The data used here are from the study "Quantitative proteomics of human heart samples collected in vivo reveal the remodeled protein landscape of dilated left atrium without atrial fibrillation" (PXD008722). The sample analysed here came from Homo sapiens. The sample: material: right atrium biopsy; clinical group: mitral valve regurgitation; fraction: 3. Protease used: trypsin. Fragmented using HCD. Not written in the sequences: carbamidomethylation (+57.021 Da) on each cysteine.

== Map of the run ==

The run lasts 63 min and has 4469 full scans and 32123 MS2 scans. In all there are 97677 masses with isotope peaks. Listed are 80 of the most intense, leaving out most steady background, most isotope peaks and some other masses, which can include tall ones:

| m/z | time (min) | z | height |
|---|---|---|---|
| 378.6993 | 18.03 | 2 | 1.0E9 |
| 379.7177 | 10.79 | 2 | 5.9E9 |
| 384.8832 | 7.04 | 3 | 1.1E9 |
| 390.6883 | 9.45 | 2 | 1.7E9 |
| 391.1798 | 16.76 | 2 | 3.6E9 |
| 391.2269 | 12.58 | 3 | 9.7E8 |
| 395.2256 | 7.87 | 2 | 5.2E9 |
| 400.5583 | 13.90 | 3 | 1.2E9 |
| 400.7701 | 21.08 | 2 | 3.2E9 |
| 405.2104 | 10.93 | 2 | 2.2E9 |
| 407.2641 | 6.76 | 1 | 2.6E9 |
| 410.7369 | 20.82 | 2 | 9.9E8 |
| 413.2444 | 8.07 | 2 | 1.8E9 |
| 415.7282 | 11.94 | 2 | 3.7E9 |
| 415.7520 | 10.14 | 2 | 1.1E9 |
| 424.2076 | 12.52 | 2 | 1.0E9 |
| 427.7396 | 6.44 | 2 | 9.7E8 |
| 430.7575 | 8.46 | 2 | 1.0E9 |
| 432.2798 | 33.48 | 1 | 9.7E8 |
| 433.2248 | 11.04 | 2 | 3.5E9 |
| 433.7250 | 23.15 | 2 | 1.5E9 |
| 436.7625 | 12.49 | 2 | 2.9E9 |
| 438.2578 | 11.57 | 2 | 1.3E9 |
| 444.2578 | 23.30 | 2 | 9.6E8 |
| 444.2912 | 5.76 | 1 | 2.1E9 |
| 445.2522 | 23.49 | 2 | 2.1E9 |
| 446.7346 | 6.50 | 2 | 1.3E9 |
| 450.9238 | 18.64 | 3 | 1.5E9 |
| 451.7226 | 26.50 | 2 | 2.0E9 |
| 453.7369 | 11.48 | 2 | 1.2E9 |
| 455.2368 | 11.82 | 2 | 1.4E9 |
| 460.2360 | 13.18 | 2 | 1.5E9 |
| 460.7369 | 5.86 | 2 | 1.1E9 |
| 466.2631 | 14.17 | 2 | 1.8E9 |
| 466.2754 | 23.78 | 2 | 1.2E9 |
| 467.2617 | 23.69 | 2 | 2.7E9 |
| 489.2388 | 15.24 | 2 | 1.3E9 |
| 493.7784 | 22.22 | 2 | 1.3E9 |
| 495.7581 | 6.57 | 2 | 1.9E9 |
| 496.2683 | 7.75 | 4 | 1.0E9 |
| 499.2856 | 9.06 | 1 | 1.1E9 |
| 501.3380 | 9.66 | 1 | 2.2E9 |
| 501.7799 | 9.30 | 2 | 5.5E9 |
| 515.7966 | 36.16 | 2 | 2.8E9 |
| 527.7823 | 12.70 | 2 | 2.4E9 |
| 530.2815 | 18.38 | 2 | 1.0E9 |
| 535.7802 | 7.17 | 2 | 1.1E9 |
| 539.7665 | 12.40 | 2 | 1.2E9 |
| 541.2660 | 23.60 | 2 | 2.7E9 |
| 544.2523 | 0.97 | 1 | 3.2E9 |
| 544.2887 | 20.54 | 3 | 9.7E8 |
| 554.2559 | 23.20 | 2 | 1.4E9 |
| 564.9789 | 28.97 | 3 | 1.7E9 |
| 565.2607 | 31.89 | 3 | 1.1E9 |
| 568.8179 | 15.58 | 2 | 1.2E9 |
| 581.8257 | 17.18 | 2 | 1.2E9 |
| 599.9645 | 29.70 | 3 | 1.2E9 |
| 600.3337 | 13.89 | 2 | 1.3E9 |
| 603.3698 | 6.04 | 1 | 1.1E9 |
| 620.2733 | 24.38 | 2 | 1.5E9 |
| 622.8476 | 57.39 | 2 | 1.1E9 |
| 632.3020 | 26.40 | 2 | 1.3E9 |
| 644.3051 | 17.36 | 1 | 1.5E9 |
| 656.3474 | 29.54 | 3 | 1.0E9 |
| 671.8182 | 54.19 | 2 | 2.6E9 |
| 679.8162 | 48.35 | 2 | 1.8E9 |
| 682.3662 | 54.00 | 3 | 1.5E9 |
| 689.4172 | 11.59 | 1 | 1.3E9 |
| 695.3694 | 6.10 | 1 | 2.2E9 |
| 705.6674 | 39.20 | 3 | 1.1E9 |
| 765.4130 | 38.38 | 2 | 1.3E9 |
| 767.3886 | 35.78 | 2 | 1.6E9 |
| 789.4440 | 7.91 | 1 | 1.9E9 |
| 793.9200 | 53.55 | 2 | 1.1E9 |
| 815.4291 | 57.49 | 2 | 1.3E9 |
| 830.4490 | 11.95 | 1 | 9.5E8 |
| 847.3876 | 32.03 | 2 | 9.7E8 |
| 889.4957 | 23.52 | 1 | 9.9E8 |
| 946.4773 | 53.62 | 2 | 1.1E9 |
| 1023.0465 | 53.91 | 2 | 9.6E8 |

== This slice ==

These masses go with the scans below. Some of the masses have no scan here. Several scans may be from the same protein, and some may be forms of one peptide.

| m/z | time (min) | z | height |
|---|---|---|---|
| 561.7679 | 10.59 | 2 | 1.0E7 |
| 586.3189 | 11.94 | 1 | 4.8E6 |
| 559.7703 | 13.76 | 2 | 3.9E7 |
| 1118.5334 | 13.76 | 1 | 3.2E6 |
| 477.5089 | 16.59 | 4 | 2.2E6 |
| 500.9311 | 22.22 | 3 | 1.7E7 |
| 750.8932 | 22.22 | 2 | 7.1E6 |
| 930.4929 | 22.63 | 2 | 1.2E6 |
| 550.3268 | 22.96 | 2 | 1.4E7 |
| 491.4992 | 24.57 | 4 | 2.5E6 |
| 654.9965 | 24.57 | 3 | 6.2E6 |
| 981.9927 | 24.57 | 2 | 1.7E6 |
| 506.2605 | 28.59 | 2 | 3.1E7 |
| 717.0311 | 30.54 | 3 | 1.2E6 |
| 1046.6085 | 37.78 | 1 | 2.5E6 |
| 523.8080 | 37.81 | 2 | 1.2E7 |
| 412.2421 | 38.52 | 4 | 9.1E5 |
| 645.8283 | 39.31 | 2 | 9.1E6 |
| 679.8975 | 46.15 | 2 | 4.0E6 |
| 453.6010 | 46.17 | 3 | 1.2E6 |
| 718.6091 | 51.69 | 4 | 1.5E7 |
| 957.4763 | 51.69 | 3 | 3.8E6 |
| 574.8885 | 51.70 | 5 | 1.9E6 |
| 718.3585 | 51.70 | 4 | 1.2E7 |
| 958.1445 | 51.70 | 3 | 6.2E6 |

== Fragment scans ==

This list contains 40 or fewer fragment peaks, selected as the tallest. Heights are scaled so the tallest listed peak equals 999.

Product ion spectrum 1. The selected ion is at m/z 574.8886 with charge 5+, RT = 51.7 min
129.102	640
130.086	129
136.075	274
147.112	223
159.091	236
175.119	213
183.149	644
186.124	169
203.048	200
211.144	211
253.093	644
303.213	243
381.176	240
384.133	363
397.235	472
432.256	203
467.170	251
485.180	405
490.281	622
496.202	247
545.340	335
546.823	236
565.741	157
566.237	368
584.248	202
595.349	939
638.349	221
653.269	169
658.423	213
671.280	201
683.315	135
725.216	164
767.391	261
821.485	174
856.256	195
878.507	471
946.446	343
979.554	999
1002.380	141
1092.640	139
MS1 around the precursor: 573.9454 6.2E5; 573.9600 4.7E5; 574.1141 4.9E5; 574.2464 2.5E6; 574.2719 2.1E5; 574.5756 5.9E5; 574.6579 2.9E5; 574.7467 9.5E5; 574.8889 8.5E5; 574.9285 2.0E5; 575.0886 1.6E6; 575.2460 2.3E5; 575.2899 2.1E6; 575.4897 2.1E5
Likeliest peptide: DHMTVSWKPPADDGGSPITGYLLEKR [99%]
Protein: Titin (TTN, Q8WZ42)
Peaks accounted for: 175.12 [y1]; 303.21 [y2]; 432.26 [y3]; 545.34 [y4]; 658.42 [y5]; 821.49 [y6]; 878.51 [y7]; 979.55 [y8]; 490.28 [y8^2+]; 1092.64 [y9]; 546.82 [y9^2+]; 595.35 [y10^2+]; 397.24 [y10^3+]; 253.09 [b2]; 384.13 [b3]; 485.18 [b4]; 584.25 [b5]; 671.28 [b6]; 683.32 [b12^2+]; 467.17 [b4-18]; 566.24 [b5-18]; 653.27 [b6-18]; 183.15 [internal-PI-28]; 211.14 [internal-PI]; 381.18 [internal-PPAD]; 496.20 [internal-PPADD]; 136.08 [imm(Y)]; 159.09 [imm(W)]

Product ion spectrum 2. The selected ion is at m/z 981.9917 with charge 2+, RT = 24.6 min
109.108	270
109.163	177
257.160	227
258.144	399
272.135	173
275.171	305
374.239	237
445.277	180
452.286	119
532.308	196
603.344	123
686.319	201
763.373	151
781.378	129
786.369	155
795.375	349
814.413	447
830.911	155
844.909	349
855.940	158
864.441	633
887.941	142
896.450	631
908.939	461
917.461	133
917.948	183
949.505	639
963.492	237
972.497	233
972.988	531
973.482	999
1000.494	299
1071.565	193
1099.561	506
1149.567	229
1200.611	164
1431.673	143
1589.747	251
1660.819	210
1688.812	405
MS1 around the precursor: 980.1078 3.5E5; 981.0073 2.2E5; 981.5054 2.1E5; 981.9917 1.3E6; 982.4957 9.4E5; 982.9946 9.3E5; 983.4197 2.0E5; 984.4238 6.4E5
Likeliest peptide: RDSVNNKWVTCASAVQK [99%]
Protein: Titin (TTN, Q8WZ42)
Peaks accounted for: 275.17 [y2]; 374.24 [y3]; 445.28 [y4]; 532.31 [y5]; 603.34 [y6]; 763.37 [y7]; 963.49 [y9]; 1149.57 [y10]; 272.14 [b2]; 686.32 [b6]; 814.41 [b7]; 1000.49 [b8]; 1099.56 [b9]; 1200.61 [b10]; 1431.67 [b12]; 1589.75 [b14]; 795.38 [b14^2+]; 1688.81 [b15]; 844.91 [b15^2+]; 908.94 [b16^2+]; 257.16 [y2-18]; 258.14 [y2-17]; 786.37 [b14-18^2+]; 972.50 [a8]; 1071.57 [a9]; 1660.82 [a15]; 972.99 [prec-18^2+]; 973.48 [prec-17^2+]

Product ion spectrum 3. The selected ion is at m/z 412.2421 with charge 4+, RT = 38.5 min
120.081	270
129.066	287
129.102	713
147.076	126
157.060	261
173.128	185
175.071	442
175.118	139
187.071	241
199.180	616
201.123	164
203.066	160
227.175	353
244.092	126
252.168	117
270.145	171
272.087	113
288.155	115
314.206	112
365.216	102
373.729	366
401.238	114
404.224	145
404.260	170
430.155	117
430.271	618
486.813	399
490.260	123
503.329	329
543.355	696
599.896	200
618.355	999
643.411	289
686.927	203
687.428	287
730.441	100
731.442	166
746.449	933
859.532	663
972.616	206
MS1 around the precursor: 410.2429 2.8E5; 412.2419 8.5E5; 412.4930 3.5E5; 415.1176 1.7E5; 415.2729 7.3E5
Likeliest peptide: ADSSSILIIKDVTRK [99%]
Protein: Titin (TTN, Q8WZ42)
Peaks accounted for: 404.26 [y3]; 503.33 [y4]; 252.17 [y4^2+]; 618.36 [y5]; 746.45 [y6]; 373.73 [y6^2+]; 859.53 [y7]; 430.27 [y7^2+]; 972.62 [y8]; 486.81 [y8^2+]; 543.36 [y9^2+]; 599.90 [y10^2+]; 643.41 [y11^2+]; 686.93 [y12^2+]; 730.44 [y13^2+]; 187.07 [b2]; 129.10 [y1-18]; 365.22 [y6-17^2+]; 430.16 [b5-18]; 147.08 [internal-SS-28]; 157.06 [internal-SS-18]; 173.13 [internal-SI-28]; 175.07 [internal-SS]; 199.18 [internal-IL-28]; 201.12 [internal-SI]; 203.07 [internal-DS]; 227.18 [internal-IL]; 270.15 [internal-SSI-18]; 288.16 [internal-SSI]; 314.21 [internal-SIL]; 401.24 [internal-SSIL]; 687.43 [y12^2+ M+1]

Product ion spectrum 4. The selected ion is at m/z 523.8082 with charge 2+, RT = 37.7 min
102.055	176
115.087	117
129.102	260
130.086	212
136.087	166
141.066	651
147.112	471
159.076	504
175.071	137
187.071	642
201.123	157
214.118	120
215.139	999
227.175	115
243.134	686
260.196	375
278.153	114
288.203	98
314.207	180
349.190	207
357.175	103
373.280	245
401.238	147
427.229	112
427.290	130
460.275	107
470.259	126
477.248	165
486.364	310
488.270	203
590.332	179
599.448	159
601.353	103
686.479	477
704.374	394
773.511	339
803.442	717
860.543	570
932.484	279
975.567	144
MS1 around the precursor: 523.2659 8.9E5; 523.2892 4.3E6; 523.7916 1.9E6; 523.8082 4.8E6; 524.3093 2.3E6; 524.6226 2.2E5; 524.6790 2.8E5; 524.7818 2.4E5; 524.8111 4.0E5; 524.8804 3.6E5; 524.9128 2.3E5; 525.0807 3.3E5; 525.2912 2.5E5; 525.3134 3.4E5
Compared with scan 3, the neutral mass is about 599.34 Da lighter. Shared peaks include that scan's b2. Moved by the same mass: that scan's y6 to 147.11 (y1 here), y7 to 260.20 (y2 here), y8 to 373.28 (y3 here).
Likeliest peptide: ADSSSILIIK [99%]
Protein: Titin (TTN, Q8WZ42)
Peaks accounted for: 147.11 [y1]; 260.20 [y2]; 373.28 [y3]; 486.36 [y4]; 599.45 [y5]; 686.48 [y6]; 773.51 [y7]; 860.54 [y8]; 975.57 [y9]; 187.07 [b2]; 129.10 [y1-18]; 130.09 [y1-17]; 159.08 [a2]; 314.21 [internal-SIL]; 401.24 [internal-SSIL]; 427.29 [internal-SILI]

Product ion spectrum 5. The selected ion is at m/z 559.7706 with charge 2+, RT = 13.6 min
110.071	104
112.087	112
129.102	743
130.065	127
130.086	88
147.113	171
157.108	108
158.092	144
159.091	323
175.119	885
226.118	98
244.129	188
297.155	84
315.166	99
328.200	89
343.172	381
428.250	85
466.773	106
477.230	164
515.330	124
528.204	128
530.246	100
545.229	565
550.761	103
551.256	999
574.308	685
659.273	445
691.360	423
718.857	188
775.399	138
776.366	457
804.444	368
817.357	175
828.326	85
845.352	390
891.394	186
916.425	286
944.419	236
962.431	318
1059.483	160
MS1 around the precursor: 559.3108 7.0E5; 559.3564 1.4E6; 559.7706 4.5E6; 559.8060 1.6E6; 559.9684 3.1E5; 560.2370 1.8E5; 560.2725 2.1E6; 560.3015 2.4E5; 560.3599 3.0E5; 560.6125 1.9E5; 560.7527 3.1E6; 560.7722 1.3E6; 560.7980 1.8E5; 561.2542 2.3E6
Likeliest peptide: RADSDNWVR [99%]
Protein: Titin (TTN, Q8WZ42)
Peaks accounted for: 175.12 [y1]; 574.31 [y4]; 776.37 [y6]; 891.39 [y7]; 962.43 [y8]; 343.17 [b3]; 545.23 [b5]; 659.27 [b6]; 845.35 [b7]; 944.42 [b8]; 157.11 [y1-18]; 158.09 [y1-17]; 528.20 [b5-17]; 828.33 [b7-17]; 817.36 [a7]; 916.43 [a8]; 550.76 [prec-18^2+]; 551.26 [prec-17^2+]; 112.09 [imm(R-17)]; 159.09 [imm(W)]

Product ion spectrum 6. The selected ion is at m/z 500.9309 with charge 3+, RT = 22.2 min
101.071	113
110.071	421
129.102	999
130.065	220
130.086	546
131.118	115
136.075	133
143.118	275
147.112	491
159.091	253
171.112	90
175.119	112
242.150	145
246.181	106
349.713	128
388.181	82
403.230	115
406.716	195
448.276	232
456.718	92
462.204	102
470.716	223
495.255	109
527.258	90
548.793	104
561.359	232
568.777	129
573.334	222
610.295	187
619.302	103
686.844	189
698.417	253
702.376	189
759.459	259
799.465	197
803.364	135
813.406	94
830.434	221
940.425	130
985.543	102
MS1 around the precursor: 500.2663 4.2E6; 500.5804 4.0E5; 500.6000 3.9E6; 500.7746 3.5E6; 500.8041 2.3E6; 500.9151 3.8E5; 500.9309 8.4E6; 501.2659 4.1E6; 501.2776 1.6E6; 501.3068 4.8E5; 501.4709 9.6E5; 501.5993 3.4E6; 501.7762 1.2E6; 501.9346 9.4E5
Likeliest peptide: KGSDQWTHITTVK [99%]
Protein: Titin (TTN, Q8WZ42)
Peaks accounted for: 147.11 [y1]; 246.18 [y2]; 448.28 [y4]; 561.36 [y5]; 698.42 [y6]; 349.71 [y6^2+]; 799.47 [y7]; 985.54 [y8]; 686.84 [y12^2+]; 388.18 [b4]; 803.36 [b7]; 940.43 [b8]; 470.72 [b8^2+]; 527.26 [b9^2+]; 129.10 [y1-18]; 130.09 [y1-17]; 548.79 [y9-17^2+]; 462.20 [b8-17^2+]; 568.78 [b10-18^2+]; 619.30 [b11-18^2+]; 495.26 [prec-17^3+]; 101.07 [imm(Q)]; 110.07 [imm(H)]; 159.09 [imm(W)]
Looks chimeric with: AVQEGLIDR (2+), giving 171.11 [b2]; 175.12 [y1]; 403.23 [y3]; 573.33 [y5]; 702.38 [y6]; 830.43 [y7]

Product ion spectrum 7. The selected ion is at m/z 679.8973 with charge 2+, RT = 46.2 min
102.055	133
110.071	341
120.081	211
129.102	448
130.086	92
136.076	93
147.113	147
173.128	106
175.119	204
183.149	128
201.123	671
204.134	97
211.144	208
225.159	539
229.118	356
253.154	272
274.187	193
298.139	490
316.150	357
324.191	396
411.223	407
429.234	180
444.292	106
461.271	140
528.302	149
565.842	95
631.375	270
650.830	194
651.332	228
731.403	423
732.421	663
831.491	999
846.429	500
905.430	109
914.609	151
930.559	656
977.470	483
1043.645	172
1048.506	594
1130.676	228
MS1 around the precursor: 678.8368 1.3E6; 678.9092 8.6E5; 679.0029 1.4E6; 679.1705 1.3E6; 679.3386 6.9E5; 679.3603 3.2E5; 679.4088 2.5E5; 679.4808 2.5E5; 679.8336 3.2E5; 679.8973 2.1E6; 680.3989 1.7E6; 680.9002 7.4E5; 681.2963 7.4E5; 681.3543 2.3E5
Likeliest peptide: DLSLVVTGLKEGK [99%]
Protein: Titin (TTN, Q8WZ42)
Peaks accounted for: 147.11 [y1]; 204.13 [y2]; 461.27 [y4]; 631.38 [y6]; 732.42 [y7]; 831.49 [y8]; 930.56 [y9]; 1043.65 [y10]; 1130.68 [y11]; 565.84 [y11^2+]; 229.12 [b2]; 316.15 [b3]; 429.23 [b4]; 528.30 [b5]; 129.10 [y1-18]; 130.09 [y1-17]; 298.14 [b3-18]; 411.22 [b4-18]; 201.12 [a2]; 102.06 [imm(E)]

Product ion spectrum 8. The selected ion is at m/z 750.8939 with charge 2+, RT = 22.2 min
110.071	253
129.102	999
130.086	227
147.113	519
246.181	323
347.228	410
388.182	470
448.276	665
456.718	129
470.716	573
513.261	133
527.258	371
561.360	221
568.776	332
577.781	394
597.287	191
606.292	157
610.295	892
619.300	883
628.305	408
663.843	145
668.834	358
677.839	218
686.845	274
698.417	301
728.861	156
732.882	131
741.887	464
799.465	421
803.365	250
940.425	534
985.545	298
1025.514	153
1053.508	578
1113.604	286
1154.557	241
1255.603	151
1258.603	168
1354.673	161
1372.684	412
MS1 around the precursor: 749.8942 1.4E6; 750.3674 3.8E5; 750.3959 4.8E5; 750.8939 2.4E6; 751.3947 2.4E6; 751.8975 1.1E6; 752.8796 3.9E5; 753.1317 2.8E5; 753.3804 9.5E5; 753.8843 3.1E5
Same neutral mass as scan 6, at another charge and at about the same time. Shared peaks include scan 6's y1, y2, y4, y5, y6, y7, y8 and y12^2+.
Likeliest peptide: KGSDQWTHITTVK [99%]
Protein: Titin (TTN, Q8WZ42)
Peaks accounted for: 147.11 [y1]; 246.18 [y2]; 347.23 [y3]; 448.28 [y4]; 561.36 [y5]; 698.42 [y6]; 799.47 [y7]; 985.55 [y8]; 1113.60 [y9]; 1372.68 [y12]; 686.85 [y12^2+]; 388.18 [b4]; 803.37 [b7]; 940.43 [b8]; 470.72 [b8^2+]; 1053.51 [b9]; 527.26 [b9^2+]; 1154.56 [b10]; 577.78 [b10^2+]; 1255.60 [b11]; 628.31 [b11^2+]; 1354.67 [b12]; 677.84 [b12^2+]; 129.10 [y1-18]; 130.09 [y1-17]; 568.78 [b10-18^2+]; 619.30 [b11-18^2+]; 668.83 [b12-18^2+]; 1025.51 [a9]; 741.89 [prec-18^2+]; 110.07 [imm(H)]

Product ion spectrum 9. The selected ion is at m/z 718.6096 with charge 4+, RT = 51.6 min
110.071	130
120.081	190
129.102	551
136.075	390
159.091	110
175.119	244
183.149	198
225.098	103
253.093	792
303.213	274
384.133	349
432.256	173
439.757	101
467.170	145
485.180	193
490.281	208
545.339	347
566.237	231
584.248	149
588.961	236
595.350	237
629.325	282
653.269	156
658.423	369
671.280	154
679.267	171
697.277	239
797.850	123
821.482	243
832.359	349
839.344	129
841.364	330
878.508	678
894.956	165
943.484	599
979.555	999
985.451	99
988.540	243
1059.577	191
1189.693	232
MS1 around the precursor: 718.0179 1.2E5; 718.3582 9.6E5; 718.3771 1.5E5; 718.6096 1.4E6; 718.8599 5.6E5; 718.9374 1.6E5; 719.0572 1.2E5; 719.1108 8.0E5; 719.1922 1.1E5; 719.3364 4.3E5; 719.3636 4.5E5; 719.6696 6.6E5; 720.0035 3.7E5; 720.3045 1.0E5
Likeliest peptide: DHMTVSWKPPADDGGSPITGYLLEKR isolated at M+1 [99%]
Protein: Titin (TTN, Q8WZ42)
Peaks accounted for: 175.12 [y1]; 303.21 [y2]; 432.26 [y3]; 545.34 [y4]; 658.42 [y5]; 821.48 [y6]; 878.51 [y7]; 439.76 [y7^2+]; 979.56 [y8]; 490.28 [y8^2+]; 1189.69 [y10]; 595.35 [y10^2+]; 894.96 [y17^2+]; 943.48 [y18^2+]; 629.33 [y18^3+]; 253.09 [b2]; 384.13 [b3]; 485.18 [b4]; 584.25 [b5]; 671.28 [b6]; 985.45 [b8]; 797.85 [b15^2+]; 841.36 [b16^2+]; 467.17 [b4-18]; 566.24 [b5-18]; 653.27 [b6-18]; 839.34 [b7-18]; 832.36 [b16-18^2+]; 225.10 [a2]; 110.07 [imm(H)]; 136.08 [imm(Y)]; 159.09 [imm(W)]

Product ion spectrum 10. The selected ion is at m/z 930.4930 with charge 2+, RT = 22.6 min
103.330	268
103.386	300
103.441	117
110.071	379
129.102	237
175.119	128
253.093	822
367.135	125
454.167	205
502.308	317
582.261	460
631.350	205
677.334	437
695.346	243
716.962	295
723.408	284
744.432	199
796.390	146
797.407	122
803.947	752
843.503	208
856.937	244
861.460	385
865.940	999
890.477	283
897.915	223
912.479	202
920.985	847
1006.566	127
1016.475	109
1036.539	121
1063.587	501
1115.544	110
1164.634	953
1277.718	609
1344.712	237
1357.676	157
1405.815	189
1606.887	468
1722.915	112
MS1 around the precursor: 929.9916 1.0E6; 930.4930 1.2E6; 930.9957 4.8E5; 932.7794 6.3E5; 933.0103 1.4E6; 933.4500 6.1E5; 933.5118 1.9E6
Likeliest peptide: HDGGSKITGYVIEAQRK isolated at M+1 [99%]
Protein: Titin (TTN, Q8WZ42)
Peaks accounted for: 502.31 [y4]; 631.35 [y5]; 744.43 [y6]; 843.50 [y7]; 1006.57 [y8]; 1063.59 [y9]; 1164.63 [y10]; 1277.72 [y11]; 1405.82 [y12]; 1606.89 [y15]; 803.95 [y15^2+]; 861.46 [y16^2+]; 253.09 [b2]; 367.14 [b4]; 454.17 [b5]; 582.26 [b6]; 695.35 [b7]; 796.39 [b8]; 1016.48 [b10]; 1115.54 [b11]; 1357.68 [b13]; 856.94 [b16^2+]; 129.10 [y1-18]; 677.33 [b7-18]; 920.99 [prec-18^2+]; 110.07 [imm(H)]

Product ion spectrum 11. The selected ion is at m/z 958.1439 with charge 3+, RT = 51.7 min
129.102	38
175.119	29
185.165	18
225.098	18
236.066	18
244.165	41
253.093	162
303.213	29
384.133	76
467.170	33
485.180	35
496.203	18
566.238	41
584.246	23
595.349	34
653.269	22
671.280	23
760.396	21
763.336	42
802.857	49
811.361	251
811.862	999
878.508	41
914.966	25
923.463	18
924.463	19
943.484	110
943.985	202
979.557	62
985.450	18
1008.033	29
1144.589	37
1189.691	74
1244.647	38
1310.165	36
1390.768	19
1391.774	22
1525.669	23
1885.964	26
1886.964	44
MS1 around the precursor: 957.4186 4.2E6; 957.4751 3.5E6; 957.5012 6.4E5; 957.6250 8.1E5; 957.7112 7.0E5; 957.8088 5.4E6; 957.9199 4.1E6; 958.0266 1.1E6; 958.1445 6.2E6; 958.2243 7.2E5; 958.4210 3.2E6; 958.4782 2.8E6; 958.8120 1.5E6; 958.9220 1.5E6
Likeliest peptide: DHMTVSWKPPADDGGSPITGYLLEKR isolated at M+2 [90%]
Protein: Titin (TTN, Q8WZ42)
Peaks accounted for: 175.12 [y1]; 303.21 [y2]; 878.51 [y7]; 979.56 [y8]; 1189.69 [y10]; 595.35 [y10^2+]; 1390.77 [y13]; 1885.96 [y18]; 943.48 [y18^2+]; 253.09 [b2]; 384.13 [b3]; 485.18 [b4]; 584.25 [b5]; 671.28 [b6]; 985.45 [b8]; 467.17 [b4-18]; 566.24 [b5-18]; 653.27 [b6-18]; 225.10 [a2]; 496.20 [internal-PPADD]; 943.99 [y18^2+ M+1]; 1391.77 [y13 M+1]; 1886.96 [y18 M+1]

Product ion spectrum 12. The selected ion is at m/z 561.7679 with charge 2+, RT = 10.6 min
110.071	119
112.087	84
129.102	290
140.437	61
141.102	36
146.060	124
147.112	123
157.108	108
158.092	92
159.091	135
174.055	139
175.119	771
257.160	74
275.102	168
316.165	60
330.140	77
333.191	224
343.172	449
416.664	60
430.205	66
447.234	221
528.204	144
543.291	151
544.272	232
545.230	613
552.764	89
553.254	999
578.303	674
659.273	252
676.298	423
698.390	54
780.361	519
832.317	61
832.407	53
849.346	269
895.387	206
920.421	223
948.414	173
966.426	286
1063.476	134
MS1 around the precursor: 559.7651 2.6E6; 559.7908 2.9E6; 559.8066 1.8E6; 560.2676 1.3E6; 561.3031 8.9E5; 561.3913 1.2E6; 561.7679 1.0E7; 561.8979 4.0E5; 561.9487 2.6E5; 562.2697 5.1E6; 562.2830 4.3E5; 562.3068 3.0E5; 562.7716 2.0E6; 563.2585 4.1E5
Compared with scan 5, this peptide measures about 3.99 Da heavier. The peaks in common include that scan's b3, b5, b6 and y1. Shifted by that mass: that scan's b7 to 849.35, b8 to 948.41, y4 to 578.30, y6 to 780.36, y7 to 895.39.
Likeliest peptide: RADSDNW(+3.99)VR [90%]
Protein: Titin (TTN, Q8WZ42)
Peaks accounted for: 175.12 [y1]; 578.30 [y4]; 780.36 [y6]; 895.39 [y7]; 966.43 [y8]; 343.17 [b3]; 430.21 [b4]; 545.23 [b5]; 659.27 [b6]; 330.14 [b6^2+]; 849.35 [b7]; 948.41 [b8]; 157.11 [y1-18]; 158.09 [y1-17]; 257.16 [y2-17]; 447.23 [y3-17]; 676.30 [y5-17]; 528.20 [b5-17]; 832.32 [b7-17]; 416.66 [b7-17^2+]; 920.42 [a8]; 552.76 [prec-18^2+]; 553.25 [prec-17^2+]; 112.09 [imm(R-17)]; 159.09 [imm(W)]

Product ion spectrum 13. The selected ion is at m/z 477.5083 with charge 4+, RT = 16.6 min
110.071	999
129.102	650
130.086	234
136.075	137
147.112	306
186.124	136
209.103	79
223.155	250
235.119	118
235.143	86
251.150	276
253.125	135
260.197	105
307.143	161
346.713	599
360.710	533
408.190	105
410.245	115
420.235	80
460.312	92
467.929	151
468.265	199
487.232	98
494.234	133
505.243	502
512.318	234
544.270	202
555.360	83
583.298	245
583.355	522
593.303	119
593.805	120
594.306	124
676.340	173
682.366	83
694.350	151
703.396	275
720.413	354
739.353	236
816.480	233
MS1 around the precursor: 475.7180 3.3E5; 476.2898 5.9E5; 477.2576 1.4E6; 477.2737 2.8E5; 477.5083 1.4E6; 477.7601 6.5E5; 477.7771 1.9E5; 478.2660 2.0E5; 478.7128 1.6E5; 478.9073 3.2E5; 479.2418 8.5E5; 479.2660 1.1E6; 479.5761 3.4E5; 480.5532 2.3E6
Likeliest peptide: LRIEAHVYGKPHPTCK isolated at M+1 [99%]
Protein: Titin (TTN, Q8WZ42)
Peaks accounted for: 147.11 [y1]; 307.14 [y2]; 408.19 [y3]; 505.24 [y4]; 253.13 [y4^2+]; 739.35 [y6]; 544.27 [y9^2+]; 593.81 [y10^2+]; 512.32 [b4]; 583.36 [b5]; 720.41 [b6]; 360.71 [b6^2+]; 410.25 [b7^2+]; 467.93 [b12^3+]; 129.10 [y1-18]; 130.09 [y1-17]; 487.23 [y4-18]; 555.36 [a5]; 186.12 [internal-GK]; 209.10 [internal-AH]; 235.12 [internal-PH]; 420.24 [internal-GKPH]; 110.07 [imm(H)]; 136.08 [imm(Y)]; 468.27 [b12^3+ M+1]; 594.31 [y10^2+ M+1]

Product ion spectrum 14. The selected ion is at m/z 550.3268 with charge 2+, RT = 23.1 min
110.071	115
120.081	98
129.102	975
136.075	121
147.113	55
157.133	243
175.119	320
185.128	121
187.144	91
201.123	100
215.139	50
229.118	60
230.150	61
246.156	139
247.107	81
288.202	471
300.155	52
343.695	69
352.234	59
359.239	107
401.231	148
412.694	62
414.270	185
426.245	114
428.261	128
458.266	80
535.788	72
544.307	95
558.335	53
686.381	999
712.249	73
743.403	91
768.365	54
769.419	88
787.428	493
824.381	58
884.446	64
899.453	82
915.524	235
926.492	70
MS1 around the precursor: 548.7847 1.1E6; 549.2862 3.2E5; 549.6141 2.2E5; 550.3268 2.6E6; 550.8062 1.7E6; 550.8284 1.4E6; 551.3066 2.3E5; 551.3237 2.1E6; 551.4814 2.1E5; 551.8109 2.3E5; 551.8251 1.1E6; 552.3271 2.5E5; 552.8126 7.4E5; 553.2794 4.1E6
Likeliest peptide: AIKTPVSDLR [99%]
Protein: Titin (TTN, Q8WZ42)
Peaks accounted for: 175.12 [y1]; 288.20 [y2]; 686.38 [y6]; 343.70 [y6^2+]; 787.43 [y7]; 915.52 [y8]; 458.27 [y8^2+]; 185.13 [b2]; 414.27 [b4]; 769.42 [y7-18]; 157.13 [a2]; 201.12 [internal-DL-28]; 229.12 [internal-DL]; 230.15 [internal-KT]

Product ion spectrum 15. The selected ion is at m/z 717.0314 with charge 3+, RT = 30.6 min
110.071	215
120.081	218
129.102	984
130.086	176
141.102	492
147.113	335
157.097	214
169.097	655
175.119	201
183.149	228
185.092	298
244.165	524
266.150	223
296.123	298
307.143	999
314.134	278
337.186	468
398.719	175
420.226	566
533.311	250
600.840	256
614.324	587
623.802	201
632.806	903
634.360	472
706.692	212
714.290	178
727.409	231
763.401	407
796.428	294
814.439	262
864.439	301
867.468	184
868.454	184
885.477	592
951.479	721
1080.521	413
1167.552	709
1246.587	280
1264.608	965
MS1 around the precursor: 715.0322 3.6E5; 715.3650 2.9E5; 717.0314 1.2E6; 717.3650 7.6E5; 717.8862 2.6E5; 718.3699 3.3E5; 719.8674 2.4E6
Likeliest peptide: AKNTAGAISAPSESTETIICK [99%]
Protein: Titin (TTN, Q8WZ42)
Peaks accounted for: 147.11 [y1]; 307.14 [y2]; 420.23 [y3]; 533.31 [y4]; 634.36 [y5]; 763.40 [y6]; 951.48 [y8]; 1080.52 [y9]; 1167.55 [y10]; 1264.61 [y11]; 632.81 [y11^2+]; 614.32 [b7]; 727.41 [b8]; 814.44 [b9]; 885.48 [b10]; 129.10 [y1-18]; 130.09 [y1-17]; 1246.59 [y11-18]; 623.80 [y11-18^2+]; 796.43 [b9-18]; 398.72 [b9-18^2+]; 867.47 [b10-18]; 868.45 [b10-17]; 141.10 [internal-AP-28]; 157.10 [internal-PS-28]; 169.10 [internal-AP]; 185.09 [internal-PS]; 296.12 [internal-PSE-18]; 314.13 [internal-PSE]

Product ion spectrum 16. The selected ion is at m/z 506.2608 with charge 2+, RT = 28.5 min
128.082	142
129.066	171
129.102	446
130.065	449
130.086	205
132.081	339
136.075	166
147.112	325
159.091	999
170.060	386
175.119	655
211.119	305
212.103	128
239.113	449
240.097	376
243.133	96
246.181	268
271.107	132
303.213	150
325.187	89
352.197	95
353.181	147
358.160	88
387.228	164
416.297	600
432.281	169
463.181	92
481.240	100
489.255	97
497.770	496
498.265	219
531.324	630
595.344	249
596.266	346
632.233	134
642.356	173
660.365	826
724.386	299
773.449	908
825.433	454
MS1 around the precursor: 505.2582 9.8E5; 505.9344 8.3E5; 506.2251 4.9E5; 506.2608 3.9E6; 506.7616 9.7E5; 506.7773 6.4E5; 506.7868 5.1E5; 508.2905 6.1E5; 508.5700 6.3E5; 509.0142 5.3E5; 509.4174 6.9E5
Likeliest peptide: WTEYSVVK [99%]
Protein: Titin (TTN, Q8WZ42)
Peaks accounted for: 147.11 [y1]; 246.18 [y2]; 432.28 [y4]; 595.34 [y5]; 724.39 [y6]; 825.43 [y7]; 129.10 [y1-18]; 130.09 [y1-17]; 136.08 [imm(Y)]; 159.09 [imm(W)]

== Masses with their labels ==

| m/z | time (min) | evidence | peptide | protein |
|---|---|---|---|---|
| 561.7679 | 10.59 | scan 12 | RADSDNW(+3.99)VR | TTN |
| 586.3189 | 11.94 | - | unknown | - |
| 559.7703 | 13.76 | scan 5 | RADSDNWVR | TTN |
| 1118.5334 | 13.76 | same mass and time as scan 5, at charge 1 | RADSDNWVR | TTN |
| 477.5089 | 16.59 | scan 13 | LRIEAHVYGKPHPTCK isolated at M+1 | TTN |
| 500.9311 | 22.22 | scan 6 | KGSDQWTHITTVK | TTN |
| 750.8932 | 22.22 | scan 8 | KGSDQWTHITTVK | TTN |
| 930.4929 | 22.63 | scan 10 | HDGGSKITGYVIEAQRK isolated at M+1 | TTN |
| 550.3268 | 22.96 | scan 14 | AIKTPVSDLR | TTN |
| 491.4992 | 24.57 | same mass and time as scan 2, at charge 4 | RDSVNNKWVTCASAVQK | TTN |
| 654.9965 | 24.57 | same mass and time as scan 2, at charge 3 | RDSVNNKWVTCASAVQK | TTN |
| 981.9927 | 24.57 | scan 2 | RDSVNNKWVTCASAVQK | TTN |
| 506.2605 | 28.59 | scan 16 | WTEYSVVK | TTN |
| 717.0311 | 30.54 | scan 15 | AKNTAGAISAPSESTETIICK | TTN |
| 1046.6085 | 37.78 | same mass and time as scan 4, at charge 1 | ADSSSILIIK | TTN |
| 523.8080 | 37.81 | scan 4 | ADSSSILIIK | TTN |
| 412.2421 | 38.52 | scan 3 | ADSSSILIIKDVTRK | TTN |
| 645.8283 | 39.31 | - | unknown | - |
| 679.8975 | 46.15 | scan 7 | DLSLVVTGLKEGK | TTN |
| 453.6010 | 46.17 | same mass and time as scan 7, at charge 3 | DLSLVVTGLKEGK | TTN |
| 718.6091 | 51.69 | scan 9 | DHMTVSWKPPADDGGSPITGYLLEKR isolated at M+1 | TTN |
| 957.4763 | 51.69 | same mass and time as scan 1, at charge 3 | DHMTVSWKPPADDGGSPITGYLLEKR | TTN |
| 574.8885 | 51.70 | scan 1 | DHMTVSWKPPADDGGSPITGYLLEKR | TTN |
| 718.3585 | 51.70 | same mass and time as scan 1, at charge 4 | DHMTVSWKPPADDGGSPITGYLLEKR | TTN |
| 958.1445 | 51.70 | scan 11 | DHMTVSWKPPADDGGSPITGYLLEKR isolated at M+2 | TTN |

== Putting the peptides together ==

- Scans 1, 2, 3, 4, 5, 6, 7, 8, 9, 10, 11, 12, 13, 14, 15 and 16: 12 peptides of Titin (TTN, Q8WZ42). These scans cover residues 19774-19794, 19843-19858, 19877-19891, 20429-20454, 20556-20564, 21043-21059, 21277-21297, 21548-21557 and 21917-21945 of its 34350 residues.